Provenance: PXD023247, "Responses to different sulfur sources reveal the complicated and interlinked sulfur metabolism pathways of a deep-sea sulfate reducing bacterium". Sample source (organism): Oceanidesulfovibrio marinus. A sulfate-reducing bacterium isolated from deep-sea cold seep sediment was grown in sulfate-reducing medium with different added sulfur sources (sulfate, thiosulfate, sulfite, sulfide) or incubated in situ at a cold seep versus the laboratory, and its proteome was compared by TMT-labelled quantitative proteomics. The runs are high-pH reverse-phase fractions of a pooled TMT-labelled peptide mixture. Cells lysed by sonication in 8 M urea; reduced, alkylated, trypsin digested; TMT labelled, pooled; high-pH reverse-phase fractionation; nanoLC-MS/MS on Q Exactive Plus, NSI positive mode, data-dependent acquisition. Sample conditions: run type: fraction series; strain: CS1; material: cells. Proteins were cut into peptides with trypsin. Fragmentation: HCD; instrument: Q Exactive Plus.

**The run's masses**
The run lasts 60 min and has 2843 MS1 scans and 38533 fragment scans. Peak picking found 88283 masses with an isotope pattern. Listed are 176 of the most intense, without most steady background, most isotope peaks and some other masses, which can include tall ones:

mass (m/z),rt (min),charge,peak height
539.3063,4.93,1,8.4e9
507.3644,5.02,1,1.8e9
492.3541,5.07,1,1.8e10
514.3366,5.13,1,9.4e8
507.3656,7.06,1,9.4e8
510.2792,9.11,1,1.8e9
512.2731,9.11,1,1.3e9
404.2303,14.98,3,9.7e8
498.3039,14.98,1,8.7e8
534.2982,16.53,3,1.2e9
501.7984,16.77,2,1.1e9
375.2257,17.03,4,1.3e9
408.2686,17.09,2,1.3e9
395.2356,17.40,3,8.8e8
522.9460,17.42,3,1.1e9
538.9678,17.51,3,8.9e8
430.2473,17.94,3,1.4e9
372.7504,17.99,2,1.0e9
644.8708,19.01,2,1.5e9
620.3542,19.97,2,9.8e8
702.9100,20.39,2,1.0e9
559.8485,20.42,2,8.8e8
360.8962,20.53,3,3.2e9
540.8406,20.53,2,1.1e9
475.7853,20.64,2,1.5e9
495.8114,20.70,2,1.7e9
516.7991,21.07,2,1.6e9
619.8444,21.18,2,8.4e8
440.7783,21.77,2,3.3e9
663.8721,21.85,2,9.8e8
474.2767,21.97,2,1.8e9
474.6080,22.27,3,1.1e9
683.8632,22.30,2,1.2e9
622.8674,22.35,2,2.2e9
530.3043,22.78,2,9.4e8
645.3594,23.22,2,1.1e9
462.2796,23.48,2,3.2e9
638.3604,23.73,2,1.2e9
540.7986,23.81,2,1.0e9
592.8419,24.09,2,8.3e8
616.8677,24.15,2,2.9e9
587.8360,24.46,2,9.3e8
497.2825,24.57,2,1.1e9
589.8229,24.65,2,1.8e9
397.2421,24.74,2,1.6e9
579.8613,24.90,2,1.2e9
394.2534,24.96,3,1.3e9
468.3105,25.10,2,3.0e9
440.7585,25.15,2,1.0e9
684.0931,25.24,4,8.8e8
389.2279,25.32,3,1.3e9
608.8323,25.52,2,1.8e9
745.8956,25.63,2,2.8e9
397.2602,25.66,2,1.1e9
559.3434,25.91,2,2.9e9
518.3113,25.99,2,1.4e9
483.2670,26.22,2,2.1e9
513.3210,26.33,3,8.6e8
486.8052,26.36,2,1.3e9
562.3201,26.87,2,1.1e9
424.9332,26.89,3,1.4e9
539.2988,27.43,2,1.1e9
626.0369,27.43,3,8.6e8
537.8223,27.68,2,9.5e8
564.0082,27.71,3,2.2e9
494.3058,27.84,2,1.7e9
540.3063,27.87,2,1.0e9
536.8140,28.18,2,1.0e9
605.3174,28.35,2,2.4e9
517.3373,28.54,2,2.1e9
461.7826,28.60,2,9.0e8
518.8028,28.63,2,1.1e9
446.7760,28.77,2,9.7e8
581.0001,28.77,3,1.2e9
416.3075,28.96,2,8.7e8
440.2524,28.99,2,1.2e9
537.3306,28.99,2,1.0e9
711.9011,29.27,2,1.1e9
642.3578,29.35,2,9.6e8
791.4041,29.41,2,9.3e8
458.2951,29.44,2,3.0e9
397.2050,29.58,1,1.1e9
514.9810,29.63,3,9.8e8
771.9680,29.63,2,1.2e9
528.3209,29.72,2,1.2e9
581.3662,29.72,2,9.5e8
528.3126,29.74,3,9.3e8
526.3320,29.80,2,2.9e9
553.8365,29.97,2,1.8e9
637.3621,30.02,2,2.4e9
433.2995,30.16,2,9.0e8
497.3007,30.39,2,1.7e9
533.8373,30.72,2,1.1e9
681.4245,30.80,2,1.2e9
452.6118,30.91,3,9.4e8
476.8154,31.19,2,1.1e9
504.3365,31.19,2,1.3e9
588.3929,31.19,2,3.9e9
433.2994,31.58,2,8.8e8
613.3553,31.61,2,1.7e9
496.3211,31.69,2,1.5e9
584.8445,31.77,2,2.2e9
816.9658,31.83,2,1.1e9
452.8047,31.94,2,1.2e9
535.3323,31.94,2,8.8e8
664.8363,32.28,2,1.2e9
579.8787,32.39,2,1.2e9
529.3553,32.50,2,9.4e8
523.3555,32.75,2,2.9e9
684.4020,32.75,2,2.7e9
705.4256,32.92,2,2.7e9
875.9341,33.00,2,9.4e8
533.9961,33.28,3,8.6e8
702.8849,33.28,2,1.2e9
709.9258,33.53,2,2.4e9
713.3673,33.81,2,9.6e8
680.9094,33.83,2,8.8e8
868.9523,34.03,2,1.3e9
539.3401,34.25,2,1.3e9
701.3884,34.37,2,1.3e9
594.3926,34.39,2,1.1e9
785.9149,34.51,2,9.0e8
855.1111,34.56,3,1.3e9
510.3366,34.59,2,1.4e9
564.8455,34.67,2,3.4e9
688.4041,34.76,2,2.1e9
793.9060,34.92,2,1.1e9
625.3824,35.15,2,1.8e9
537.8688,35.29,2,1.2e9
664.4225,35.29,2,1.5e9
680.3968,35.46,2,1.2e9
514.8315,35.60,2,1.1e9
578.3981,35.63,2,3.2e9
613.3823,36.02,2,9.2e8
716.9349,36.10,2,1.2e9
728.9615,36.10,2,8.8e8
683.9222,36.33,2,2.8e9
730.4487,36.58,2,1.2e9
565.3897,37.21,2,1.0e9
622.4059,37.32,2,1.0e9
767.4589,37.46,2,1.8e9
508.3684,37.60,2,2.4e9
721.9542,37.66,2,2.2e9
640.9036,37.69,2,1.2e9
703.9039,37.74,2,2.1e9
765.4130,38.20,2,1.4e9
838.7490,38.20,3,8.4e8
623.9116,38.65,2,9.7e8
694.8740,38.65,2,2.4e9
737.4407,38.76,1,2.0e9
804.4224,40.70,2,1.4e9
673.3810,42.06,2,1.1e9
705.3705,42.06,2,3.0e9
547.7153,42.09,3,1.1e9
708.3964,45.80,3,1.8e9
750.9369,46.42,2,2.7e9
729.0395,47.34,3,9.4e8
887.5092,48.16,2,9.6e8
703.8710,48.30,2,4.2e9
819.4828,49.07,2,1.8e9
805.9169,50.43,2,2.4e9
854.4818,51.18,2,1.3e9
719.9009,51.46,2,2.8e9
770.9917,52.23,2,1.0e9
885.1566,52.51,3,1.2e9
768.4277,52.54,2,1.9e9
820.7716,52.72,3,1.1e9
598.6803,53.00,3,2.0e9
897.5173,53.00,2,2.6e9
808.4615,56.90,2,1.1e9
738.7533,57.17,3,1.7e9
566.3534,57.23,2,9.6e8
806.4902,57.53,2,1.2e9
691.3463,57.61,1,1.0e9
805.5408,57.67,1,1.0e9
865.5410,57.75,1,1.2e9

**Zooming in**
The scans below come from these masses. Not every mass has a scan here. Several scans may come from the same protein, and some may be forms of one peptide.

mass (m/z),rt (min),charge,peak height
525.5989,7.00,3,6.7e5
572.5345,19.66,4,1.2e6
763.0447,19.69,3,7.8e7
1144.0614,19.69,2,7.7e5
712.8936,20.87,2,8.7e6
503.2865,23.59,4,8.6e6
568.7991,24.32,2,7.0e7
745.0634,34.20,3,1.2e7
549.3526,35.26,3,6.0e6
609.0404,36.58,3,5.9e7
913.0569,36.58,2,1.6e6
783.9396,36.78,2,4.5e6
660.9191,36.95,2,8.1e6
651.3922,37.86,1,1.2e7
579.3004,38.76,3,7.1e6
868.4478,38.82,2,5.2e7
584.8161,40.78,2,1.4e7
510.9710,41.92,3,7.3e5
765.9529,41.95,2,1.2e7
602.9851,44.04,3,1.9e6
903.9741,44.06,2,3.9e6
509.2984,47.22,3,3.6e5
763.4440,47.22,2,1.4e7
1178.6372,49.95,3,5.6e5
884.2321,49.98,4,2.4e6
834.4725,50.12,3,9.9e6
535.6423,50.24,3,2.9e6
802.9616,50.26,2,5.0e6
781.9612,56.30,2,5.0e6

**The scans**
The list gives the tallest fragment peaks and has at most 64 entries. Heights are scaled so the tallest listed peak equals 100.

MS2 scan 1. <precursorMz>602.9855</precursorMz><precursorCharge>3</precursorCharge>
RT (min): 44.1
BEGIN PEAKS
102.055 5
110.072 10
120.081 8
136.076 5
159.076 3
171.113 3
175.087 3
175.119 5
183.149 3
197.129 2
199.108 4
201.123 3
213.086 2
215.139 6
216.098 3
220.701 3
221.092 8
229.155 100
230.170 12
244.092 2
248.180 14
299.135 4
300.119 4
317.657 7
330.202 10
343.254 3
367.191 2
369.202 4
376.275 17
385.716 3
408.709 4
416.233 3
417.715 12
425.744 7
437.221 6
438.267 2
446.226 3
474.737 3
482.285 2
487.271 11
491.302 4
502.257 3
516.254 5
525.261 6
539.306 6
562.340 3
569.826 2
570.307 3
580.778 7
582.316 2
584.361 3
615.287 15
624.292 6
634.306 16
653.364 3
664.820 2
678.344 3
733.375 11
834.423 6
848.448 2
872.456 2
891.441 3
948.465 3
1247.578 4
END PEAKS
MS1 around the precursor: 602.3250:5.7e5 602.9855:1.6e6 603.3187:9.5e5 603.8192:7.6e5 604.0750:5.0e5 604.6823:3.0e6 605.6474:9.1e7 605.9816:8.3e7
Peak labels: 229.16 y2 +PL, 330.20 y3 +T, 416.23 b2 +[+229.1629]-AD, 487.27 b3 +A, 634.31 b4 +M[+15.9949], 733.38 b5 +V, 834.42 b6 +T, 891.44 b7 +G, 948.47 b8 +G, 570.31 b4-CH4SO, 1247.58 b11-H2O, 216.10 int TGG, 102.06 imm(E), 230.17 cleaved tag
Peptide: [+229.1629]-ADAM[+15.9949]VTGGTESVITPL
Est. probability: 99%

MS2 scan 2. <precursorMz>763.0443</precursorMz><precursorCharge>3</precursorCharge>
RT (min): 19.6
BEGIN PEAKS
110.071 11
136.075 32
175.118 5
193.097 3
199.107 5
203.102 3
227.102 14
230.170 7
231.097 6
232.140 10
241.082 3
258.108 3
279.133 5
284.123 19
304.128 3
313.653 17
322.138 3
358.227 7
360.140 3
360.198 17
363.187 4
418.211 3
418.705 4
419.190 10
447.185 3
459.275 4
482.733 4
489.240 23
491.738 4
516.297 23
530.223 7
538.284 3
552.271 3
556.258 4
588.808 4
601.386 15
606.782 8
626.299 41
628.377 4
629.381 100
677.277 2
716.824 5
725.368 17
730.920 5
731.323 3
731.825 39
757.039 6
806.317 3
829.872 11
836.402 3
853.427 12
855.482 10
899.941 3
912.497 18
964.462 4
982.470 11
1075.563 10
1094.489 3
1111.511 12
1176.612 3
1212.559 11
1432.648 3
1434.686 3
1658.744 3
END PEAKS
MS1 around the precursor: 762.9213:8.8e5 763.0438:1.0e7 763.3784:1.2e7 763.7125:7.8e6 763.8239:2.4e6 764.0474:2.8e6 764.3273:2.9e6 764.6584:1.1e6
Peak labels: 175.12 y1 +R, 232.14 y2 +G, 360.20 y3 +Q, 489.24 y4 +E, 626.30 y5 +H, 313.65 y5++, 725.37 y6 +V, 363.19 y6++, 853.43 y7 +Q, 982.47 y8 +E, 491.74 y8++, 1111.51 y9 +E, 556.26 y9++, 1212.56 y10 +T, 606.78 y10++, 1432.65 y12 +GY, 716.82 y12++, 1658.74 y14 +PE, 829.87 y14++, 358.23 b1 +[+229.1629]-Q, 459.28 b2 +T, 516.30 b3 +G, 629.38 b4 +I, 855.48 b6 +PE, 912.50 b7 +G, 1075.56 b8 +Y, 1176.61 b9 +T, 1434.69 b11 +EE, 899.94 b14++ +QVH, 964.46 b15++ +E, 836.40 y7-NH3, 418.21 y7-H2O++, 418.71 y7-NH3++, 482.73 y8-H2O++, 1094.49 y9-NH3, 601.39 a4, 757.04 precursor-H2O+++, 199.11 int PE-CO, 203.10 int TE-CO, 227.10 int PE, 231.10 int TE, 258.11 int EQ, 284.12 int PEG, 304.13 int GYT-H2O, 322.14 int GYT, 360.14 int TEE, 447.19 int PEGY, 677.28 int PEGYTE, 110.07 imm(H), 136.08 imm(Y), 230.17 cleaved tag
Peptide: [+229.1629]-QTGIPEGYTEEQVHEQGR
Est. probability: 99%

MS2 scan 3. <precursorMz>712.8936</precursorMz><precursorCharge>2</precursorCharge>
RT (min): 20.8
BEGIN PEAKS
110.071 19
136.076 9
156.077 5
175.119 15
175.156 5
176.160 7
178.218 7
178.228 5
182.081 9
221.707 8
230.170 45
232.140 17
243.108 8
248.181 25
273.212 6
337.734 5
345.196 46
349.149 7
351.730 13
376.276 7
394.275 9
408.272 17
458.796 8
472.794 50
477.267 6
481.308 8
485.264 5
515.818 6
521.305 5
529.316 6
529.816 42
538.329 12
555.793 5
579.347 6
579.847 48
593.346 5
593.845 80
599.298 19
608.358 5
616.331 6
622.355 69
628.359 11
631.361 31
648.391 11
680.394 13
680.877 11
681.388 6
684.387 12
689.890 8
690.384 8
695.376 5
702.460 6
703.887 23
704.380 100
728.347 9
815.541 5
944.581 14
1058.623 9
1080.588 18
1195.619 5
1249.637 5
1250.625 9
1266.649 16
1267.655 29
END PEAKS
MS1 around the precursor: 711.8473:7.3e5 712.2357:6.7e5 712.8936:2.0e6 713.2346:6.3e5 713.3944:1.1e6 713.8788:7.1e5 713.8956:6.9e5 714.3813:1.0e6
Peak labels: 182.08 y1 +Y, 1080.59 y7, 345.20 b1 +[+229.1629]-D, 702.46 b2 +K[+229.1629], 815.54 b3 +L, 944.58 b4 +E, 472.79 b4++, 1058.62 b5 +N, 529.82 b5++, 593.85 b6++ +Q, 622.36 b7++ +G, 349.15 y3-H2O, 521.31 b5-NH3++, 703.89 precursor-H2O++, 704.38 precursor-NH3++, 243.11 int NQ, 136.08 imm(Y), 230.17 cleaved tag
Peptide: [+229.1629]-DK[+229.1629]LENQGY
Est. probability: 99%

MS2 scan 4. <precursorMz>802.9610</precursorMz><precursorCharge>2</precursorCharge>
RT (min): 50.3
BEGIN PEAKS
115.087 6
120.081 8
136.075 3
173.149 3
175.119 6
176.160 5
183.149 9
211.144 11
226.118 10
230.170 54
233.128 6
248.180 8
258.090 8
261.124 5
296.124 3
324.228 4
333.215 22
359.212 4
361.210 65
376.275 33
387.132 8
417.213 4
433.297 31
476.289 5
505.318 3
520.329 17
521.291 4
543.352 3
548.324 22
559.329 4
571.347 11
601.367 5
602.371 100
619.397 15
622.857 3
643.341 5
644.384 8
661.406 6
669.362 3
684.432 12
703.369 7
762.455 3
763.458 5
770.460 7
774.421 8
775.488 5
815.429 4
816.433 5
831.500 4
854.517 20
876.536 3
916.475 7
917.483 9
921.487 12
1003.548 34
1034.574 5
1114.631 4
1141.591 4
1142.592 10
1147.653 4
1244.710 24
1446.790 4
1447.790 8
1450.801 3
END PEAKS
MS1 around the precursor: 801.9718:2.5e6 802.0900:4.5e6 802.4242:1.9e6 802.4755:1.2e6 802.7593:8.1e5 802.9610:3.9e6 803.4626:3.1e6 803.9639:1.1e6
Peak labels: 376.28 y1 +K[+229.1629], 505.32 y2 +E, 602.37 y3 +P, 774.42 y5 +GD, 921.49 y6 +F, 1034.57 y7 +I, 1147.65 y8 +I, 1244.71 y9 +P, 622.86 y9++, 361.21 b1 +[+229.1629]-M, 571.35 b3 +PI, 684.43 b4 +I, 831.50 b5 +F, 1003.55 b7 +GD, 333.22 a1, 543.35 a3, 183.15 int PI-CO, 211.14 int PI, 324.23 int PII, 643.34 int PIIFGD, 120.08 imm(F), 230.17 cleaved tag
Peptide: [+229.1629]-MPIIFGDPEK[+229.1629]
Est. probability: 99%

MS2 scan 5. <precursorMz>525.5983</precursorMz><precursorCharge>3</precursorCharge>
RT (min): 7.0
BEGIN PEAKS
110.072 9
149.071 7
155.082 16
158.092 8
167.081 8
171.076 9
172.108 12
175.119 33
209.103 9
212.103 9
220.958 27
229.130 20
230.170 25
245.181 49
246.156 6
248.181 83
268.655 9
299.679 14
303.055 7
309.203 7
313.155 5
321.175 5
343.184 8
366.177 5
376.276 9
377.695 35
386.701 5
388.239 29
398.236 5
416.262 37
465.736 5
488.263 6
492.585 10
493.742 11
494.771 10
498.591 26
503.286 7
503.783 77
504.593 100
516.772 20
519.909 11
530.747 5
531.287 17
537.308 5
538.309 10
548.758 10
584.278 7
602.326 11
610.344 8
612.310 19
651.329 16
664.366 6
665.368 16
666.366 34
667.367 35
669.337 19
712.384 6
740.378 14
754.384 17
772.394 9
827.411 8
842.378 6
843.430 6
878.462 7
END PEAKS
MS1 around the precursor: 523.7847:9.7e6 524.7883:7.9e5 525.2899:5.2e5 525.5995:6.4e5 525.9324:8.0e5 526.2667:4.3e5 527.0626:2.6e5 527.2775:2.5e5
Peak labels: no ion series assigned
Peptide: unassigned

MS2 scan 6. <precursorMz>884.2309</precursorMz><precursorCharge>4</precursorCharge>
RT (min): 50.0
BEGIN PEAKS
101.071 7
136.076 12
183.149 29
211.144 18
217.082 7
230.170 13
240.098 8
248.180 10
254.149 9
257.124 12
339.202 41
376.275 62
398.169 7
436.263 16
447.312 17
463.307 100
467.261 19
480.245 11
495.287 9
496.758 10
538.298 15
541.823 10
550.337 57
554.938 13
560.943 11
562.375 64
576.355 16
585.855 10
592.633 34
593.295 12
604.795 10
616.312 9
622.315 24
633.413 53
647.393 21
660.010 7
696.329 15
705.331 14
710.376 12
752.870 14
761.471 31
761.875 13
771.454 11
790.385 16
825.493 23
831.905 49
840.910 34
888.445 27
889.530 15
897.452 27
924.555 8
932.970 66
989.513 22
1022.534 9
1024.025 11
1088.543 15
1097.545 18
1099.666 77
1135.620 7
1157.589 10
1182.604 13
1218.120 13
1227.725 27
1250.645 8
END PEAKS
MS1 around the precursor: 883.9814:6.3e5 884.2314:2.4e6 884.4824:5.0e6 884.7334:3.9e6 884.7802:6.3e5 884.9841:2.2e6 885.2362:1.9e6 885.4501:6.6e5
Peak labels: 376.28 y1 +K[+229.1629], 463.31 y2 +S, 562.38 y3 +V, 633.41 y4 +A, 761.47 y5 +Q, 889.53 y6 +Q, 1099.67 y8 +PI, 550.34 y8++, 585.86 y9++ +A, 1227.73 y10 +G, 495.29 b2 +[+229.1629]-QH, 710.38 b4 +SQ, 496.76 b8++, 604.80 b10++ +SE, 705.33 b13++ +GGS, 761.88 b14++ +L, 790.39 b15++ +G, 840.91 b16++ +T, 897.45 b17++ +I, 932.97 b18++ +A, 989.51 b19++ +L, 1097.55 b21++ +SE, 1182.60 b23++ +LG, 1218.12 b24++ +A, 436.26 y6-H2O++, 541.82 y8-NH3++, 696.33 b13-H2O++, 752.87 b14-H2O++, 831.91 b16-H2O++, 888.45 b17-H2O++, 1024.03 b20-H2O++, 1088.54 b21-H2O++, 183.15 int PI-CO, 211.14 int PI, 217.08 int SE, 257.12 int QQ, 339.20 int PIQ, 467.26 int PIQQ, 538.30 int PIQQA, 101.07 imm(Q), 230.17 cleaved tag
Peptide: [+229.1629]-QHSQGPGASEGGSLGTIALSELGAPIQQAVSK[+229.1629]
Est. probability: 98%

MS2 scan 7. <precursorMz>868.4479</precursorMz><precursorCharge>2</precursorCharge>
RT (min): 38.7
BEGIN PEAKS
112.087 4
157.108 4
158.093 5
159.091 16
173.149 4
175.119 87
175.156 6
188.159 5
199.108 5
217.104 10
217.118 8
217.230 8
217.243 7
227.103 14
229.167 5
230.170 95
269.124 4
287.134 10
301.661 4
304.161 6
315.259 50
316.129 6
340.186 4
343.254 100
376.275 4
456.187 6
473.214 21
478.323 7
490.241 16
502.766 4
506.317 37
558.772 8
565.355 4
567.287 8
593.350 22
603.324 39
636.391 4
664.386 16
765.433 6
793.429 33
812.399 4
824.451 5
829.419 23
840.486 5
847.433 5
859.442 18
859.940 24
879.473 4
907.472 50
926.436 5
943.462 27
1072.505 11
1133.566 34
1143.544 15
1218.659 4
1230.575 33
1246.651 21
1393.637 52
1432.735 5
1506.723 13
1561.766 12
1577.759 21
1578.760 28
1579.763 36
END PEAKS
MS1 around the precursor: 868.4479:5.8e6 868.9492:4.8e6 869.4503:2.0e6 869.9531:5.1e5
Peak labels: 175.12 y1 +R, 304.16 y2 +E, 490.24 y3 +W, 603.32 y4 +I, 829.42 y6 +PE, 943.46 y7 +N, 1072.51 y8 +E, 1143.54 y9 +A, 1230.58 y10 +S, 1393.64 y11 +Y, 343.25 b1 +[+229.1629]-L, 506.32 b2 +Y, 593.35 b3 +S, 664.39 b4 +A, 793.43 b5 +E, 907.47 b6 +N, 1133.57 b8 +PE, 1246.65 b9 +I, 1432.74 b10 +W, 1561.77 b11 +E, 157.11 y1-H2O, 158.09 y1-NH3, 287.13 y2-NH3, 473.21 y3-NH3, 812.40 y6-NH3, 926.44 y7-NH3, 315.26 a1, 478.32 a2, 565.36 a3, 636.39 a4, 765.43 a5, 879.47 a6, 1218.66 a9, 859.44 precursor-H2O++, 859.94 precursor-NH3++, 199.11 int PE-CO, 227.10 int PE, 316.13 int WE, 340.19 int PEI, 112.09 imm(R-NH3), 159.09 imm(W), 230.17 cleaved tag
Peptide: [+229.1629]-LYSAENPEIWER
Est. probability: 99%

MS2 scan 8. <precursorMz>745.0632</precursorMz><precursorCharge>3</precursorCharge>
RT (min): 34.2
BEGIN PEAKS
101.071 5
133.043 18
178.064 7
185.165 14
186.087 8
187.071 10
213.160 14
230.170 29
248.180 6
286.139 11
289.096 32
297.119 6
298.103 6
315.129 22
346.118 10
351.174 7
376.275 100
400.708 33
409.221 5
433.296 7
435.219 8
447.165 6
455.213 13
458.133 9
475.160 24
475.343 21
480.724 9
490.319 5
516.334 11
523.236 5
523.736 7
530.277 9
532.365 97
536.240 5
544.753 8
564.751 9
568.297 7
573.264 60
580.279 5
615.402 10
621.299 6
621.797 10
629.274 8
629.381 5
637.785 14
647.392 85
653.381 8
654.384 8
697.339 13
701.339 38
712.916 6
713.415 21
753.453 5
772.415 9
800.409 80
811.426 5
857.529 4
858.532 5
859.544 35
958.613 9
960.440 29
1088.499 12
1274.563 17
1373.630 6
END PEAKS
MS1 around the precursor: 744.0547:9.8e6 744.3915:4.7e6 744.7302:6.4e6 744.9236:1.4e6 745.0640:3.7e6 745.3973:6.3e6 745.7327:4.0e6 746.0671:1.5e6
Peak labels: 376.28 y1 +K[+229.1629], 475.34 y2 +V, 532.37 y3 +G, 647.39 y4 +D, 859.54 y6 +LV, 958.61 y7 +V, 530.28 b3 +[+229.1629]-DAN, 701.34 b5 +GN, 800.41 b6 +V, 960.44 b7 +C[+57.0215], 1088.50 b8 +Q, 1274.56 b10 +GE, 1373.63 b11 +V, 629.38 y4-H2O, 772.42 a6, 185.17 int VL-CO, 186.09 int AN, 187.07 int GE, 213.16 int VL, 286.14 int GEV, 289.10 int C[+57.0215]Q, 297.12 int QGE-H2O, 315.13 int QGE, 346.12 int C[+57.0215]QG, 475.16 int C[+57.0215]QGE, 101.07 imm(Q), 133.04 imm(C(cam)), 230.17 cleaved tag
Peptide: [+229.1629]-DANGNVC[+57.0215]QGEVLVDGVK[+229.1629] selected as M+1
Est. probability: 99%

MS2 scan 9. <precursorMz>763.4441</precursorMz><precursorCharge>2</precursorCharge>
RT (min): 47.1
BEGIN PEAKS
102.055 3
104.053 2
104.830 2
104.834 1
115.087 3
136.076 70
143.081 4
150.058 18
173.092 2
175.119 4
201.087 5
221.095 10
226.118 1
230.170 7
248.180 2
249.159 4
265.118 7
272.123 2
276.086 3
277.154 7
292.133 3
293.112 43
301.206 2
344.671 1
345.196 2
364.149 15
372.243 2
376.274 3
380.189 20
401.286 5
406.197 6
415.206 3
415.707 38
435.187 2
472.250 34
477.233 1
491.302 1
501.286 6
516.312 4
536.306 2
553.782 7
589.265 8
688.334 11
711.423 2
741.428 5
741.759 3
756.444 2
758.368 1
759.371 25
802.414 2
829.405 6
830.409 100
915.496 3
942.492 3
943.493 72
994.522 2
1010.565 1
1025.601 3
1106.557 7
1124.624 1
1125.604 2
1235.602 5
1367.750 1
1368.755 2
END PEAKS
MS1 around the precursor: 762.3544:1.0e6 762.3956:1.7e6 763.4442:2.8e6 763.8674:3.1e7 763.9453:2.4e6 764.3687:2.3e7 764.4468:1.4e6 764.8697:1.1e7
Peak labels: 175.12 y1 +R, 401.29 y3 +LL, 516.31 y4 +D, 1025.60 y9, 301.21 b1 +[+229.1629]-A, 372.24 b2 +A, 501.29 b3 +E, 711.42 b5 +PL, 1010.57 b8 +IAD, 1125.60 b9 +D, 102.06 imm(E), 230.17 cleaved tag
Peptide: [+229.1629]-AAEPLIADDLLR
Est. probability: 90%
Another precursor seems to contribute: [+229.1629]-DEDVAAIYEAAM, 2+, precursor 763.87. Ions: 150.06 y1, 221.10 y2, 292.13 y3, 589.27 b3, 688.33 b4, 759.37 b5, 830.41 b6, 943.49 b7, 1106.56 b8, 1235.60 b9

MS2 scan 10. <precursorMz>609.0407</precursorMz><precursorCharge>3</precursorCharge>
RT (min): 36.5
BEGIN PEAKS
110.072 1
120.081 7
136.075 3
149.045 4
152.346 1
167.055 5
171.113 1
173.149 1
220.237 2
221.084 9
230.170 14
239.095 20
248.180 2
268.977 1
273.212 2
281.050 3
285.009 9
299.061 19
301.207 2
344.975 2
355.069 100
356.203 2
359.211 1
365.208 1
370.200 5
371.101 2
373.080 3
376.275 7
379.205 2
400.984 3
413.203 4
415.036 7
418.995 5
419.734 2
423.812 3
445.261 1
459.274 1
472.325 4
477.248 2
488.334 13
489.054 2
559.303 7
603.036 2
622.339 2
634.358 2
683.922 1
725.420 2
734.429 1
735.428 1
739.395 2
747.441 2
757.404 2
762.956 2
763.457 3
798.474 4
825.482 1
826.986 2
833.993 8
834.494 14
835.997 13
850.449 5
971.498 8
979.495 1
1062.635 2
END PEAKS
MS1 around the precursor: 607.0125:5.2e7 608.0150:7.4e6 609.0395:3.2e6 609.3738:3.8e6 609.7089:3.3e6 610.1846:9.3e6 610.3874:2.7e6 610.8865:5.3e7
Peak labels: 376.28 y1 +K[+229.1629], 423.81 y3++ +LK[+229.1629], 488.33 y4++ +E, 683.92 y7++ +YLD, 762.96 y9++ +SA, 301.21 b1 +[+229.1629]-A, 459.27 b3 +SA, 622.34 b4 +Y, 735.43 b5 +L, 850.45 b6 +D, 979.50 b7 +E, 725.42 b9++ +LK[+229.1629], 273.21 a1, 603.04 precursor-H2O+++, 136.08 imm(Y), 230.17 cleaved tag, 763.46 y9++ isotope
Peptide: [+229.1629]-ASAYLDELK[+229.1629]K[+229.1629]
Est. probability: 90%

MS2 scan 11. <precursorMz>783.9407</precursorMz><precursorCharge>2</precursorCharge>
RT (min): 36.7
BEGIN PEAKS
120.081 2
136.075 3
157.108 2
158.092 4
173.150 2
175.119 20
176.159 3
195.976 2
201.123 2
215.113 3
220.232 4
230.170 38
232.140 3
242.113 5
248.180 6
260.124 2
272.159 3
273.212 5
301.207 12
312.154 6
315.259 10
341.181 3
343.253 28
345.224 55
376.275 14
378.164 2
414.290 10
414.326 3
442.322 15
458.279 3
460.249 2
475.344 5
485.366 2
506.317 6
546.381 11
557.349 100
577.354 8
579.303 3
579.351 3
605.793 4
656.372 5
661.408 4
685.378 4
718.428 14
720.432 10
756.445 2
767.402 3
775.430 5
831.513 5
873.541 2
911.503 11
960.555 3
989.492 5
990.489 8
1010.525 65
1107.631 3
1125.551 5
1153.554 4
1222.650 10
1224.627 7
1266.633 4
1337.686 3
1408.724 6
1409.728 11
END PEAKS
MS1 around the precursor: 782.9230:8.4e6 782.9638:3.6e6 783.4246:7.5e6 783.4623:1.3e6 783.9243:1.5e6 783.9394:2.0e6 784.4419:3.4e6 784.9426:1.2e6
Peak labels: 175.12 y1 +R, 232.14 y2 +G, 345.22 y3 +L, 460.25 y4 +D, 656.37 y6 +PV, 1010.53 y9 +PEQ, 1125.55 y10 +D, 1224.63 y11 +V, 343.25 b1 +[+229.1629]-L, 442.32 b2 +V, 557.35 b3 +D, 911.50 b6 +PEQ, 1107.63 b8 +PV, 1222.65 b9 +D, 157.11 y1-H2O, 158.09 y1-NH3, 215.11 y2-NH3, 767.40 y7-NH3, 315.26 a1, 414.33 a2, 775.43 precursor-NH3++, 312.15 int VDP, 230.17 cleaved tag
Peptide: [+229.1629]-LVDPEQPVDLGR
Est. probability: 99%

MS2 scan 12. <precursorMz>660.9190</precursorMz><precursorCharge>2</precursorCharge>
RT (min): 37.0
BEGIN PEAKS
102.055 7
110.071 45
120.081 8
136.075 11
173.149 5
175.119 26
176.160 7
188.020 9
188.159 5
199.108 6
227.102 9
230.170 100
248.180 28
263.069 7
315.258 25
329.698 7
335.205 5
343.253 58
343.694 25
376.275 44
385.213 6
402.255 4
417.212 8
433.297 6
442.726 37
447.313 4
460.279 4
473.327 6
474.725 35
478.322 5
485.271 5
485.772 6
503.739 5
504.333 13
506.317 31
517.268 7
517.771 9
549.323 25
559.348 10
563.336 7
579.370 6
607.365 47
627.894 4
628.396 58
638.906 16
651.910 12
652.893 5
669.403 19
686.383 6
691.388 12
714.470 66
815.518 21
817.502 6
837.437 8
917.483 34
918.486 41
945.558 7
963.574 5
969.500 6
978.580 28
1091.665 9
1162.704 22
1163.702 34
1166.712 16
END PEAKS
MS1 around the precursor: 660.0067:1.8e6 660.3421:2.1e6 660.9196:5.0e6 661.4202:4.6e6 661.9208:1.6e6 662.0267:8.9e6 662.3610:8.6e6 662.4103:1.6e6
Peak labels: 376.28 y1 +K[+229.1629], 504.33 y2 +Q, 714.47 y4 +PL, 815.52 y5 +T, 978.58 y6 +Y, 343.25 b1 +[+229.1629]-L, 506.32 b2 +Y, 607.37 b3 +T, 817.50 b5 +PL, 945.56 b6 +Q, 315.26 a1, 478.32 a2, 579.37 a3, 651.91 precursor-H2O++, 136.08 imm(Y), 230.17 cleaved tag
Peptide: [+229.1629]-LYTPLQK[+229.1629]
Est. probability: 99%
Another precursor seems to contribute: [+229.1629]-ATFHM[+15.9949]DIPEFQGALR, 3+, precursor 660.01. Ions: 175.12 y1, 402.26 b2, 549.32 b3, 686.38 b4, 691.39 y6, 917.48 y8

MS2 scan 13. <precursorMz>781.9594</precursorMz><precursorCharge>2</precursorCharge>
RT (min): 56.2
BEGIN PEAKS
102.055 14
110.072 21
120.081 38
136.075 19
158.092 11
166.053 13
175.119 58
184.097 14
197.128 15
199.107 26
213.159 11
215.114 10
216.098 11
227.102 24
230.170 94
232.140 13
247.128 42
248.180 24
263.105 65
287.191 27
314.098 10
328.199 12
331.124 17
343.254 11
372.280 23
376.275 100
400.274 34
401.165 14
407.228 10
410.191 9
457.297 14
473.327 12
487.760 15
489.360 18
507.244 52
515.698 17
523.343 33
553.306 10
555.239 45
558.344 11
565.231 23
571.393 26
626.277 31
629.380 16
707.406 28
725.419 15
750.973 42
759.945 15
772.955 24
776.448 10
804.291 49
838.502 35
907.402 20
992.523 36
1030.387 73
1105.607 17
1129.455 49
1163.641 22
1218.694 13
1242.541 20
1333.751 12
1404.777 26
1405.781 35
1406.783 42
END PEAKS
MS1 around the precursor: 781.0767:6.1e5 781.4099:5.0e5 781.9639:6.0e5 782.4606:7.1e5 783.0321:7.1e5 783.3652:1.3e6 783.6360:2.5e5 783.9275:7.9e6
Peak labels: 175.12 y1 +R, 232.14 y2 +G, 571.39 y5 +ILL, 1163.64 y11, 287.19 b1 +[+229.1629]-G, 400.27 b2 +I, 457.30 b3 +G, 558.34 b4 +T, 629.38 b5 +A, 776.45 b6 +F, 992.52 b8 +SE, 1105.61 b9 +I, 1218.69 b10 +L, 158.09 y1-NH3, 215.11 y2-NH3, 328.20 y3-NH3, 372.28 a2, 772.96 precursor-H2O++, 102.06 imm(E), 120.08 imm(F), 230.17 cleaved tag
Peptide: [+229.1629]-GIGTAFSEILLGR
Est. probability: 99%

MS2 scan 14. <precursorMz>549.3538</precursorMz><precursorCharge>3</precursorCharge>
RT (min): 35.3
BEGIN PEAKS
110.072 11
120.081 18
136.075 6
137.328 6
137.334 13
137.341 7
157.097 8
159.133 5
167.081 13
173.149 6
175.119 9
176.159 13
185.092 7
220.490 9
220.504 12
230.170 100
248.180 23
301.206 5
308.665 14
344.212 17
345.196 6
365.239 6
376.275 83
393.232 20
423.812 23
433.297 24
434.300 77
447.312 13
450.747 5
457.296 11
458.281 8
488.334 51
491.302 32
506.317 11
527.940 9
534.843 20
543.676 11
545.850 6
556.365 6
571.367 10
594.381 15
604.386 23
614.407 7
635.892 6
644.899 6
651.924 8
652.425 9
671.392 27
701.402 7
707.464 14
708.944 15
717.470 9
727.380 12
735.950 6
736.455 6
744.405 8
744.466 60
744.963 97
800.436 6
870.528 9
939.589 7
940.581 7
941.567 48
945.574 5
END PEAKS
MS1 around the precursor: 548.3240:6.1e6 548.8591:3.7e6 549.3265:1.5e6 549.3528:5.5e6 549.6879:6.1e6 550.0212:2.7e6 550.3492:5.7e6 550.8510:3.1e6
Peak labels: 376.28 y1 +K[+229.1629], 423.81 y3++ +LK[+229.1629], 488.33 y4++ +E, 545.85 y5++ +D, 651.92 y7++ +LV, 344.21 b1 +[+229.1629]-N, 457.30 b2 +L, 556.37 b3 +V, 671.39 b4 +D, 800.44 b5 +E, 635.89 b7++ +LK[+229.1629], 543.68 precursor-NH3+++, 230.17 cleaved tag, 652.43 y7++ isotope
Peptide: [+229.1629]-NLVDELK[+229.1629]K[+229.1629]
Est. probability: 99%

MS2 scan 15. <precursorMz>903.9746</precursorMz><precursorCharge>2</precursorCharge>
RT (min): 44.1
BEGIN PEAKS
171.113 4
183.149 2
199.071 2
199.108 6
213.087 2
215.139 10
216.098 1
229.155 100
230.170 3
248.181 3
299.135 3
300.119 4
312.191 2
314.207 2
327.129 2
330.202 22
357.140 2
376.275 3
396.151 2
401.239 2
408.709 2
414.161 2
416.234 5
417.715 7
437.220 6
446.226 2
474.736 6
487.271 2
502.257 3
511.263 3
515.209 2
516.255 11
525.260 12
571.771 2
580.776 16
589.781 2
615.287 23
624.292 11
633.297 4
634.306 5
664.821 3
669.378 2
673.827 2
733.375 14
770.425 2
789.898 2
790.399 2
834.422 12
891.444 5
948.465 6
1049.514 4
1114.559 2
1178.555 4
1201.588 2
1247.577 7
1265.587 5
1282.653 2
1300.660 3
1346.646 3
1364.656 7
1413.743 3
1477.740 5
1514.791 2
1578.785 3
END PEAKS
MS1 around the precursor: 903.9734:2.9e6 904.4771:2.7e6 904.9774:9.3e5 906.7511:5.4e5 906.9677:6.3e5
The same neutral mass as scan 1, in a different charge state and at about the same time. Shared peaks include scan 1's b3, b4, b5, b6, b7, b8, y2 and y3.
Peak labels: 229.16 y2 +PL, 330.20 y3 +T, 416.23 b2 +[+229.1629]-AD, 487.27 b3 +A, 634.31 b4 +M[+15.9949], 733.38 b5 +V, 834.42 b6 +T, 891.44 b7 +G, 948.47 b8 +G, 1049.51 b9 +T, 1178.56 b10 +E, 1265.59 b11 +S, 1364.66 b12 +V, 1477.74 b13 +I, 1578.79 b14 +T, 312.19 y3-H2O, 669.38 b5-CH4SO, 770.43 b6-CH4SO, 1114.56 b10-CH4SO, 1201.59 b11-CH4SO, 1247.58 b11-H2O, 1300.66 b12-CH4SO, 1346.65 b12-H2O, 1413.74 b13-CH4SO, 1514.79 b14-CH4SO, 171.11 int TP-CO, 199.11 int TP, 215.14 int IT, 216.10 int TGG, 314.21 int VIT, 401.24 int SVIT, 230.17 cleaved tag
Peptide: [+229.1629]-ADAM[+15.9949]VTGGTESVITPL
Est. probability: 99%

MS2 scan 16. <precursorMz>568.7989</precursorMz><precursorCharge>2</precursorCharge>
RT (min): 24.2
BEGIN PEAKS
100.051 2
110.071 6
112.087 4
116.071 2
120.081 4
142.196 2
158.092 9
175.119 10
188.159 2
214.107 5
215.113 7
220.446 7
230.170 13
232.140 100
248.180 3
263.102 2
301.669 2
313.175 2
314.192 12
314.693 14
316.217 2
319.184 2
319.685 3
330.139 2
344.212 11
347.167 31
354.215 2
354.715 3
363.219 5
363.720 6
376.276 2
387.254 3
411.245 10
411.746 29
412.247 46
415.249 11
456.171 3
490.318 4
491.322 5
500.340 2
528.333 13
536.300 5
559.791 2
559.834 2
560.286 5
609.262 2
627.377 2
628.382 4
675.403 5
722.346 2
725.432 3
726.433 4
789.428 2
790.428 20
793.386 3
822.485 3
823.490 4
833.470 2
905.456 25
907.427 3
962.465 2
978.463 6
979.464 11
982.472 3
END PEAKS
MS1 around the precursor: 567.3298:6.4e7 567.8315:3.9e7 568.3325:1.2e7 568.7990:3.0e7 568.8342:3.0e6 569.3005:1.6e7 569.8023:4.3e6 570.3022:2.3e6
Peak labels: 175.12 y1 +R, 232.14 y2 +G, 347.17 y3 +D, 609.26 y5 +FD, 722.35 y6 +L, 793.39 y7 +A, 344.21 b1 +[+229.1629]-N, 415.25 b2 +A, 528.33 b3 +L, 675.40 b4 +F, 790.43 b5 +D, 905.46 b6 +D, 158.09 y1-NH3, 215.11 y2-NH3, 330.14 y3-NH3, 316.22 a1, 387.25 a2, 500.34 a3, 559.79 precursor-H2O++, 560.29 precursor-NH3++, 263.10 int FD, 112.09 imm(R-NH3), 120.08 imm(F), 230.17 cleaved tag
Peptide: [+229.1629]-NALFDDGR
Est. probability: 99%

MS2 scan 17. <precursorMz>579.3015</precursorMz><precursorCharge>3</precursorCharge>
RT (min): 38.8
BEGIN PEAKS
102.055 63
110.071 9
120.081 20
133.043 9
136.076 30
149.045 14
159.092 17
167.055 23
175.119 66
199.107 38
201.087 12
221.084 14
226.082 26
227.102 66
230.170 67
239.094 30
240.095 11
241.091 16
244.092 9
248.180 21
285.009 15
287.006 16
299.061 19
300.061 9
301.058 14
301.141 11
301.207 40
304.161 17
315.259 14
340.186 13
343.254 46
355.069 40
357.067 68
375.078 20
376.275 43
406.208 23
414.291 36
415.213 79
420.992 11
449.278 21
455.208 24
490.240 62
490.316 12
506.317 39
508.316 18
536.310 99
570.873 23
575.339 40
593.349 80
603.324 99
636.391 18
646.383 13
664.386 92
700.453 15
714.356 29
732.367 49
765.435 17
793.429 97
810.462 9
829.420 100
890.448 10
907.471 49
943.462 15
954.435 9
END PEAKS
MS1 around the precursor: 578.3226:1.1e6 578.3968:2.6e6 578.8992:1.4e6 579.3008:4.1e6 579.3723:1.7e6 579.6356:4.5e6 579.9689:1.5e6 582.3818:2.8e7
Same neutral mass as scan 7, in a different charge state and at about the same time. Recurring here: scan 7's b5, b6, y1, y2, y3, y4, y6 and y7.
Peak labels: 175.12 y1 +R, 304.16 y2 +E, 490.24 y3 +W, 603.32 y4 +I, 732.37 y5 +E, 829.42 y6 +P, 415.21 y6++, 943.46 y7 +N, 343.25 b1 +[+229.1629]-L, 506.32 b2 +Y, 593.35 b3 +S, 664.39 b4 +A, 793.43 b5 +E, 907.47 b6 +N, 714.36 y5-H2O, 406.21 y6-H2O++, 575.34 b3-H2O, 890.45 b6-NH3, 315.26 a1, 636.39 a4, 765.44 a5, 199.11 int PE-CO, 201.09 int AE, 226.08 int EN-H2O, 227.10 int PE, 244.09 int EN, 340.19 int PEI, 102.06 imm(E), 136.08 imm(Y), 159.09 imm(W), 230.17 cleaved tag
Peptide: [+229.1629]-LYSAENPEIWER
Est. probability: 99%

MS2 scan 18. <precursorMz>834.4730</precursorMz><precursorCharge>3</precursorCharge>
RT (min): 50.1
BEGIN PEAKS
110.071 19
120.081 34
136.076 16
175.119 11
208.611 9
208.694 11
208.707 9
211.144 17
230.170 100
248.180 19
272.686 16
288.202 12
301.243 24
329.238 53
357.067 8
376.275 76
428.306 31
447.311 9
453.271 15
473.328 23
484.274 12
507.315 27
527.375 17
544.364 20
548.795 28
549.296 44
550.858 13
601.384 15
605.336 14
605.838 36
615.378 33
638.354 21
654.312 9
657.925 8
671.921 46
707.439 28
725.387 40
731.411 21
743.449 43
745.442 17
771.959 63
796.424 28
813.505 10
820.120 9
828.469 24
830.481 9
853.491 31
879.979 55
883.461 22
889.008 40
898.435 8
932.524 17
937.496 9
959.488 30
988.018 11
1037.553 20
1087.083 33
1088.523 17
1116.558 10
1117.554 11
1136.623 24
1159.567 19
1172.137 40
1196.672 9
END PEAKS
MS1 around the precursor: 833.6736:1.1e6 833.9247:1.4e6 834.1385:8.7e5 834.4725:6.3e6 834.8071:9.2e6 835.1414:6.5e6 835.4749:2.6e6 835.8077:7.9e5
Peak labels: 376.28 y1 +K[+229.1629], 507.32 y2 +M, 638.35 y3 +M, 725.39 y4 +S, 796.42 y5 +A, 959.49 y6 +Y, 1088.52 y7 +E, 1159.57 y8 +A, 879.98 y11++ +K[+229.1629]EL, 937.50 y12++ +D, 988.02 y13++ +T, 1037.55 y14++ +V, 1087.08 y15++ +V, 329.24 b1 +[+229.1629]-V, 428.31 b2 +V, 527.38 b3 +V, 743.45 b5 +TD, 550.86 b6++ +K[+229.1629], 615.38 b7++ +E, 671.92 b8++ +L, 707.44 b9++ +A, 771.96 b10++ +E, 853.49 b11++ +Y, 889.01 b12++ +A, 932.52 b13++ +S, 301.24 a1, 828.47 precursor-H2O+++, 136.08 imm(Y), 230.17 cleaved tag
Peptide: [+229.1629]-VVVTDK[+229.1629]ELAEYASMMK[+229.1629]
Est. probability: 99%

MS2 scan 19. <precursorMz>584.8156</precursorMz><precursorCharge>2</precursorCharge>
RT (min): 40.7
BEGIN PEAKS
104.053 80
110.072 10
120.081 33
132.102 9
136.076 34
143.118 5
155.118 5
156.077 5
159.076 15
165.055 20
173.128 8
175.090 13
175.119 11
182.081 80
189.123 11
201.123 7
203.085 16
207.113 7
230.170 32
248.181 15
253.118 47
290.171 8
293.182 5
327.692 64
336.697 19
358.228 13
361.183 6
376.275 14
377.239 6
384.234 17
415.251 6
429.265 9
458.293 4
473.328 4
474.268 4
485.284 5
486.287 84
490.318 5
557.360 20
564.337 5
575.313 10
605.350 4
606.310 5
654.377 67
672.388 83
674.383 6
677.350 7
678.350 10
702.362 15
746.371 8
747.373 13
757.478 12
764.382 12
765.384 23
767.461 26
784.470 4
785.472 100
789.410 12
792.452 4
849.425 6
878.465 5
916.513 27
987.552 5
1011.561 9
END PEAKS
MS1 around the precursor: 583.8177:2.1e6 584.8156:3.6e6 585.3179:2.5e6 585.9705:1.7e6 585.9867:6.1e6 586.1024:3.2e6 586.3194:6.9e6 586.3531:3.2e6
Peak labels: 182.08 y1 +Y, 253.12 y2 +A, 358.23 b1 +[+229.1629]-Q, 429.27 b2 +A, 486.29 b3 +G, 672.39 b5 +VS, 785.47 b6 +L, 916.51 b7 +M, 987.55 b8 +A, 654.38 b5-H2O, 767.46 b6-H2O, 458.29 a3, 757.48 a6, 173.13 int SL-CO, 175.09 int MA-CO, 201.12 int SL, 203.09 int MA, 104.05 imm(M), 136.08 imm(Y), 230.17 cleaved tag
Peptide: [+229.1629]-QAGVSLMAY
Est. probability: 99%

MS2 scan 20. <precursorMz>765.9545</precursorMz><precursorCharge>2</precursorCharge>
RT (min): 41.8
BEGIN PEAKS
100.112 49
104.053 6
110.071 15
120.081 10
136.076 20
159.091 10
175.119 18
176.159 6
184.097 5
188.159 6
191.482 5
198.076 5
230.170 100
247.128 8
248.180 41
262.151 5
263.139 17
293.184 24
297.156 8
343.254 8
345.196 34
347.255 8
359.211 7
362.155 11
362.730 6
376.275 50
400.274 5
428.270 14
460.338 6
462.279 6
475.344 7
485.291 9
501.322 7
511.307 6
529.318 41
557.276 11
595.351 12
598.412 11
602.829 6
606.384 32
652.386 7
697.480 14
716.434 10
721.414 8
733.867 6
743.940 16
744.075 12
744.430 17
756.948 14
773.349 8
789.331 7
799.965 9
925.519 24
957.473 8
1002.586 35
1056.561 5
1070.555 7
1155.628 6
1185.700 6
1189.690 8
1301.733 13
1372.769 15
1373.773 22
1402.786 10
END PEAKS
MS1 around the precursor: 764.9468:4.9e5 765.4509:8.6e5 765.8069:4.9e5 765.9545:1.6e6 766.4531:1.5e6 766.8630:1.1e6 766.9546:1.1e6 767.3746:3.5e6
Peak labels: 376.28 y1 +K[+229.1629], 475.34 y2 +V, 606.38 y3 +M, 721.41 y4 +D, 1002.59 y7 +PLA, 428.27 b2 +[+229.1629]-PT, 529.32 b3 +T, 925.52 b7, 1056.56 b8 +M, 1155.63 b9 +V, 511.31 b3-H2O, 400.27 a2, 501.32 a3, 756.95 precursor-H2O++, 104.05 imm(M), 230.17 cleaved tag
Peptide: [+229.1629]-PTTPLADMVK[+229.1629]
Est. probability: 99%

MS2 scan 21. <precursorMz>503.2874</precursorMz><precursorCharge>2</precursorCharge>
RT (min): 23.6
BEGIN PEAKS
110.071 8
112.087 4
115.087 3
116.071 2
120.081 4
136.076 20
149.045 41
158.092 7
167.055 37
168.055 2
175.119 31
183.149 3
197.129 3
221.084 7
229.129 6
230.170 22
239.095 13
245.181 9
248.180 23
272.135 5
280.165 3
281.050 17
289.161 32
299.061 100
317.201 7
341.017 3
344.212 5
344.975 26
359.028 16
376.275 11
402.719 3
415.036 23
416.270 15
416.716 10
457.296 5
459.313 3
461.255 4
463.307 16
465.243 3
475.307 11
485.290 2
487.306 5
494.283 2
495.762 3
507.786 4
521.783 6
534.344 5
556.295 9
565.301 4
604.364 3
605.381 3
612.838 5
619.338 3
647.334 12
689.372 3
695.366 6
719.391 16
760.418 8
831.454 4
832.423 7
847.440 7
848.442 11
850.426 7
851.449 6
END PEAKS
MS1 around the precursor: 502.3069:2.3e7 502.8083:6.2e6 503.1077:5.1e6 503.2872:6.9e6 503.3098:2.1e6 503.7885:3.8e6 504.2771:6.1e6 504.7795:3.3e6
Peak labels: 175.12 y1 +R, 689.37 y6, 317.20 b1 +[+229.1629]-S, 461.26 b3 +GS, 647.33 b4 +W, 760.42 b5 +L, 831.45 b6 +A, 158.09 y1-NH3, 229.13 y2-NH3, 619.34 a4, 494.28 precursor-H2O++, 112.09 imm(R-NH3), 230.17 cleaved tag
Peptide: [+229.1629]-SGSWLAR
Est. probability: 90%
Another precursor seems to contribute: [+229.1629]-HNVDHPISLYAASK[+229.1629], 4+, precursor 503.28. Ions: 376.28 y1, 463.31 y2, 534.34 y3, 605.38 y4, 695.37 b4, 832.42 b5

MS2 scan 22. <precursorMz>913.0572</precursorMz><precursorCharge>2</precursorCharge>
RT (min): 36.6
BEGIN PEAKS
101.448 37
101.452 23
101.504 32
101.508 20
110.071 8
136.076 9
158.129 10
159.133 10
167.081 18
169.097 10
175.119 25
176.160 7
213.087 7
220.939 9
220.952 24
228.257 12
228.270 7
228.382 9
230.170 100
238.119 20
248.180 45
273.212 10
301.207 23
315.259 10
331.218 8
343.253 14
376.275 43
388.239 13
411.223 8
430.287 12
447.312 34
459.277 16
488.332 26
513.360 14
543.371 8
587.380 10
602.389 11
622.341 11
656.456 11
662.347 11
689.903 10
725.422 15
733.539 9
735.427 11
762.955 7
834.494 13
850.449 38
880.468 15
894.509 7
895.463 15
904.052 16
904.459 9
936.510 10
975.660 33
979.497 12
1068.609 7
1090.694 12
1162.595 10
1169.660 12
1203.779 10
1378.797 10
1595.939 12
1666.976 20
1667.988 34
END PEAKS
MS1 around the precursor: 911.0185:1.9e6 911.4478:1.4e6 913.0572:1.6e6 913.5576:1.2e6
The same neutral mass as scan 10, in a different charge state and at about the same time. The peaks in common include scan 10's b3, b4, b5, b6, b7, b9++, y1 and y9++.
Peak labels: 376.28 y1 +K[+229.1629], 733.54 y2 +K[+229.1629], 975.66 y4 +EL, 1090.69 y5 +D, 1203.78 y6 +L, 602.39 y6++, 762.96 y9++ +SAY, 301.21 b1 +[+229.1629]-A, 388.24 b2 +S, 459.28 b3 +A, 622.34 b4 +Y, 735.43 b5 +L, 850.45 b6 +D, 979.50 b7 +E, 725.42 b9++ +LK[+229.1629], 273.21 a1, 904.05 precursor-H2O++, 136.08 imm(Y), 230.17 cleaved tag
Peptide: [+229.1629]-ASAYLDELK[+229.1629]K[+229.1629]
Est. probability: 99%

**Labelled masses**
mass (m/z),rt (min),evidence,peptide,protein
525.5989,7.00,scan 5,unassigned,-
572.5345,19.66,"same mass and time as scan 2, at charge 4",[+229.1629]-QTGIPEGYTEEQVHEQGR,PpiC domain-containing protein (A0A6P1ZII6)
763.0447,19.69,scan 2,[+229.1629]-QTGIPEGYTEEQVHEQGR,PpiC domain-containing protein (A0A6P1ZII6)
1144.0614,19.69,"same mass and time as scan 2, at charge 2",[+229.1629]-QTGIPEGYTEEQVHEQGR,PpiC domain-containing protein (A0A6P1ZII6)
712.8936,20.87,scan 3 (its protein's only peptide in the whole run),[+229.1629]-DK[+229.1629]LENQGY,apt (rests on one peptide)
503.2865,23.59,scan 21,[+229.1629]-SGSWLAR,PLD phosphodiesterase domain-containing protein (A0ABX6NCK8)
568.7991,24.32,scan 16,[+229.1629]-NALFDDGR,SDR family oxidoreductase (A0ABX6NFR1)
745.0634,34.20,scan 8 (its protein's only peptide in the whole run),[+229.1629]-DANGNVC[+57.0215]QGEVLVDGVK[+229.1629] selected as M+1,mannose-1-phosphate guanylyltransferase (A0ABX6NGU3) (rests on one peptide)
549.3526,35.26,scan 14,[+229.1629]-NLVDELK[+229.1629]K[+229.1629],histidine kinase (A0ABX6NIR4)
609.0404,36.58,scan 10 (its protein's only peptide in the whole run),[+229.1629]-ASAYLDELK[+229.1629]K[+229.1629],mannose-1-phosphate guanylyltransferase (A0ABX6NGU3) (rests on one peptide)
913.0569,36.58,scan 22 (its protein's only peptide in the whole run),[+229.1629]-ASAYLDELK[+229.1629]K[+229.1629],mannose-1-phosphate guanylyltransferase (A0ABX6NGU3) (rests on one peptide)
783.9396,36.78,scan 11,[+229.1629]-LVDPEQPVDLGR,PLD phosphodiesterase domain-containing protein (A0ABX6NCK8)
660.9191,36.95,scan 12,[+229.1629]-LYTPLQK[+229.1629],histidine kinase (A0ABX6NIR4)
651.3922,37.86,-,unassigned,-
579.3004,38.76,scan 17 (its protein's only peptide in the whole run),[+229.1629]-LYSAENPEIWER,Uncharacterized protein (A0ABX6NKK2) (rests on one peptide)
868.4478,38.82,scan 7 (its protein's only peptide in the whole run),[+229.1629]-LYSAENPEIWER,Uncharacterized protein (A0ABX6NKK2) (rests on one peptide)
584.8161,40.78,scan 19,[+229.1629]-QAGVSLMAY,SDR family oxidoreductase (A0ABX6NFR1)
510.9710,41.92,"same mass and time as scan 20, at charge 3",[+229.1629]-PTTPLADMVK[+229.1629],SDR family oxidoreductase (A0ABX6NFR1)
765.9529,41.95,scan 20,[+229.1629]-PTTPLADMVK[+229.1629],SDR family oxidoreductase (A0ABX6NFR1)
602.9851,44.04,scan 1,[+229.1629]-ADAM[+15.9949]VTGGTESVITPL,fabF
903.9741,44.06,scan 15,[+229.1629]-ADAM[+15.9949]VTGGTESVITPL,fabF
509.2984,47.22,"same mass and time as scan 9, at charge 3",[+229.1629]-AAEPLIADDLLR,histidine kinase (A0ABX6NIR4)
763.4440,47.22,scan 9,[+229.1629]-AAEPLIADDLLR,histidine kinase (A0ABX6NIR4)
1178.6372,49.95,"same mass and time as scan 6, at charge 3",[+229.1629]-QHSQGPGASEGGSLGTIALSELGAPIQQAVSK[+229.1629],PpiC domain-containing protein (A0A6P1ZII6)
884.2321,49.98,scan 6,[+229.1629]-QHSQGPGASEGGSLGTIALSELGAPIQQAVSK[+229.1629],PpiC domain-containing protein (A0A6P1ZII6)
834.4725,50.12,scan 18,[+229.1629]-VVVTDK[+229.1629]ELAEYASMMK[+229.1629],PpiC domain-containing protein (A0A6P1ZII6)
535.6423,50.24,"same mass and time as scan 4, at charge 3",[+229.1629]-MPIIFGDPEK[+229.1629],histidine kinase (A0ABX6NIR4)
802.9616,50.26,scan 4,[+229.1629]-MPIIFGDPEK[+229.1629],histidine kinase (A0ABX6NIR4)
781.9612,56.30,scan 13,[+229.1629]-GIGTAFSEILLGR,fabF

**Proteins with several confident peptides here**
- Scans 1, 13 and 15: 2 peptides of 3-oxoacyl-[acyl-carrier-protein] synthase 2 (fabF, A0ABX6NFX6). These scans cover residues 169-197 of its 413 residues.
- Scans 2, 6 and 18: 3 peptides of PpiC domain-containing protein (DQK91_06705, A0A6P1ZII6). These scans cover residues 56-73, 156-171 and 236-267 of its 366 residues.
- Scans 4, 9, 12 and 14: 4 peptides of histidine kinase (E8L03_16710, A0ABX6NIR4). These scans cover residues 78-89, 92-99, 560-569 and 598-604 of its 728 residues.
- Scans 8, 10 and 22: 2 peptides of mannose-1-phosphate guanylyltransferase (E8L03_12975, A0ABX6NGU3). These scans cover residues 196-205 and 280-296 of its 469 residues.
- Scans 11 and 21: 2 peptides of PLD phosphodiesterase domain-containing protein (E8L03_04965, A0ABX6NCK8). These scans cover residues 299-305 and 457-468 of its 722 residues.
- Scans 16, 19 and 20: 3 peptides of SDR family oxidoreductase (E8L03_11170, A0ABX6NFR1). These scans cover residues 93-101, 254-261 and 270-279 of its 282 residues.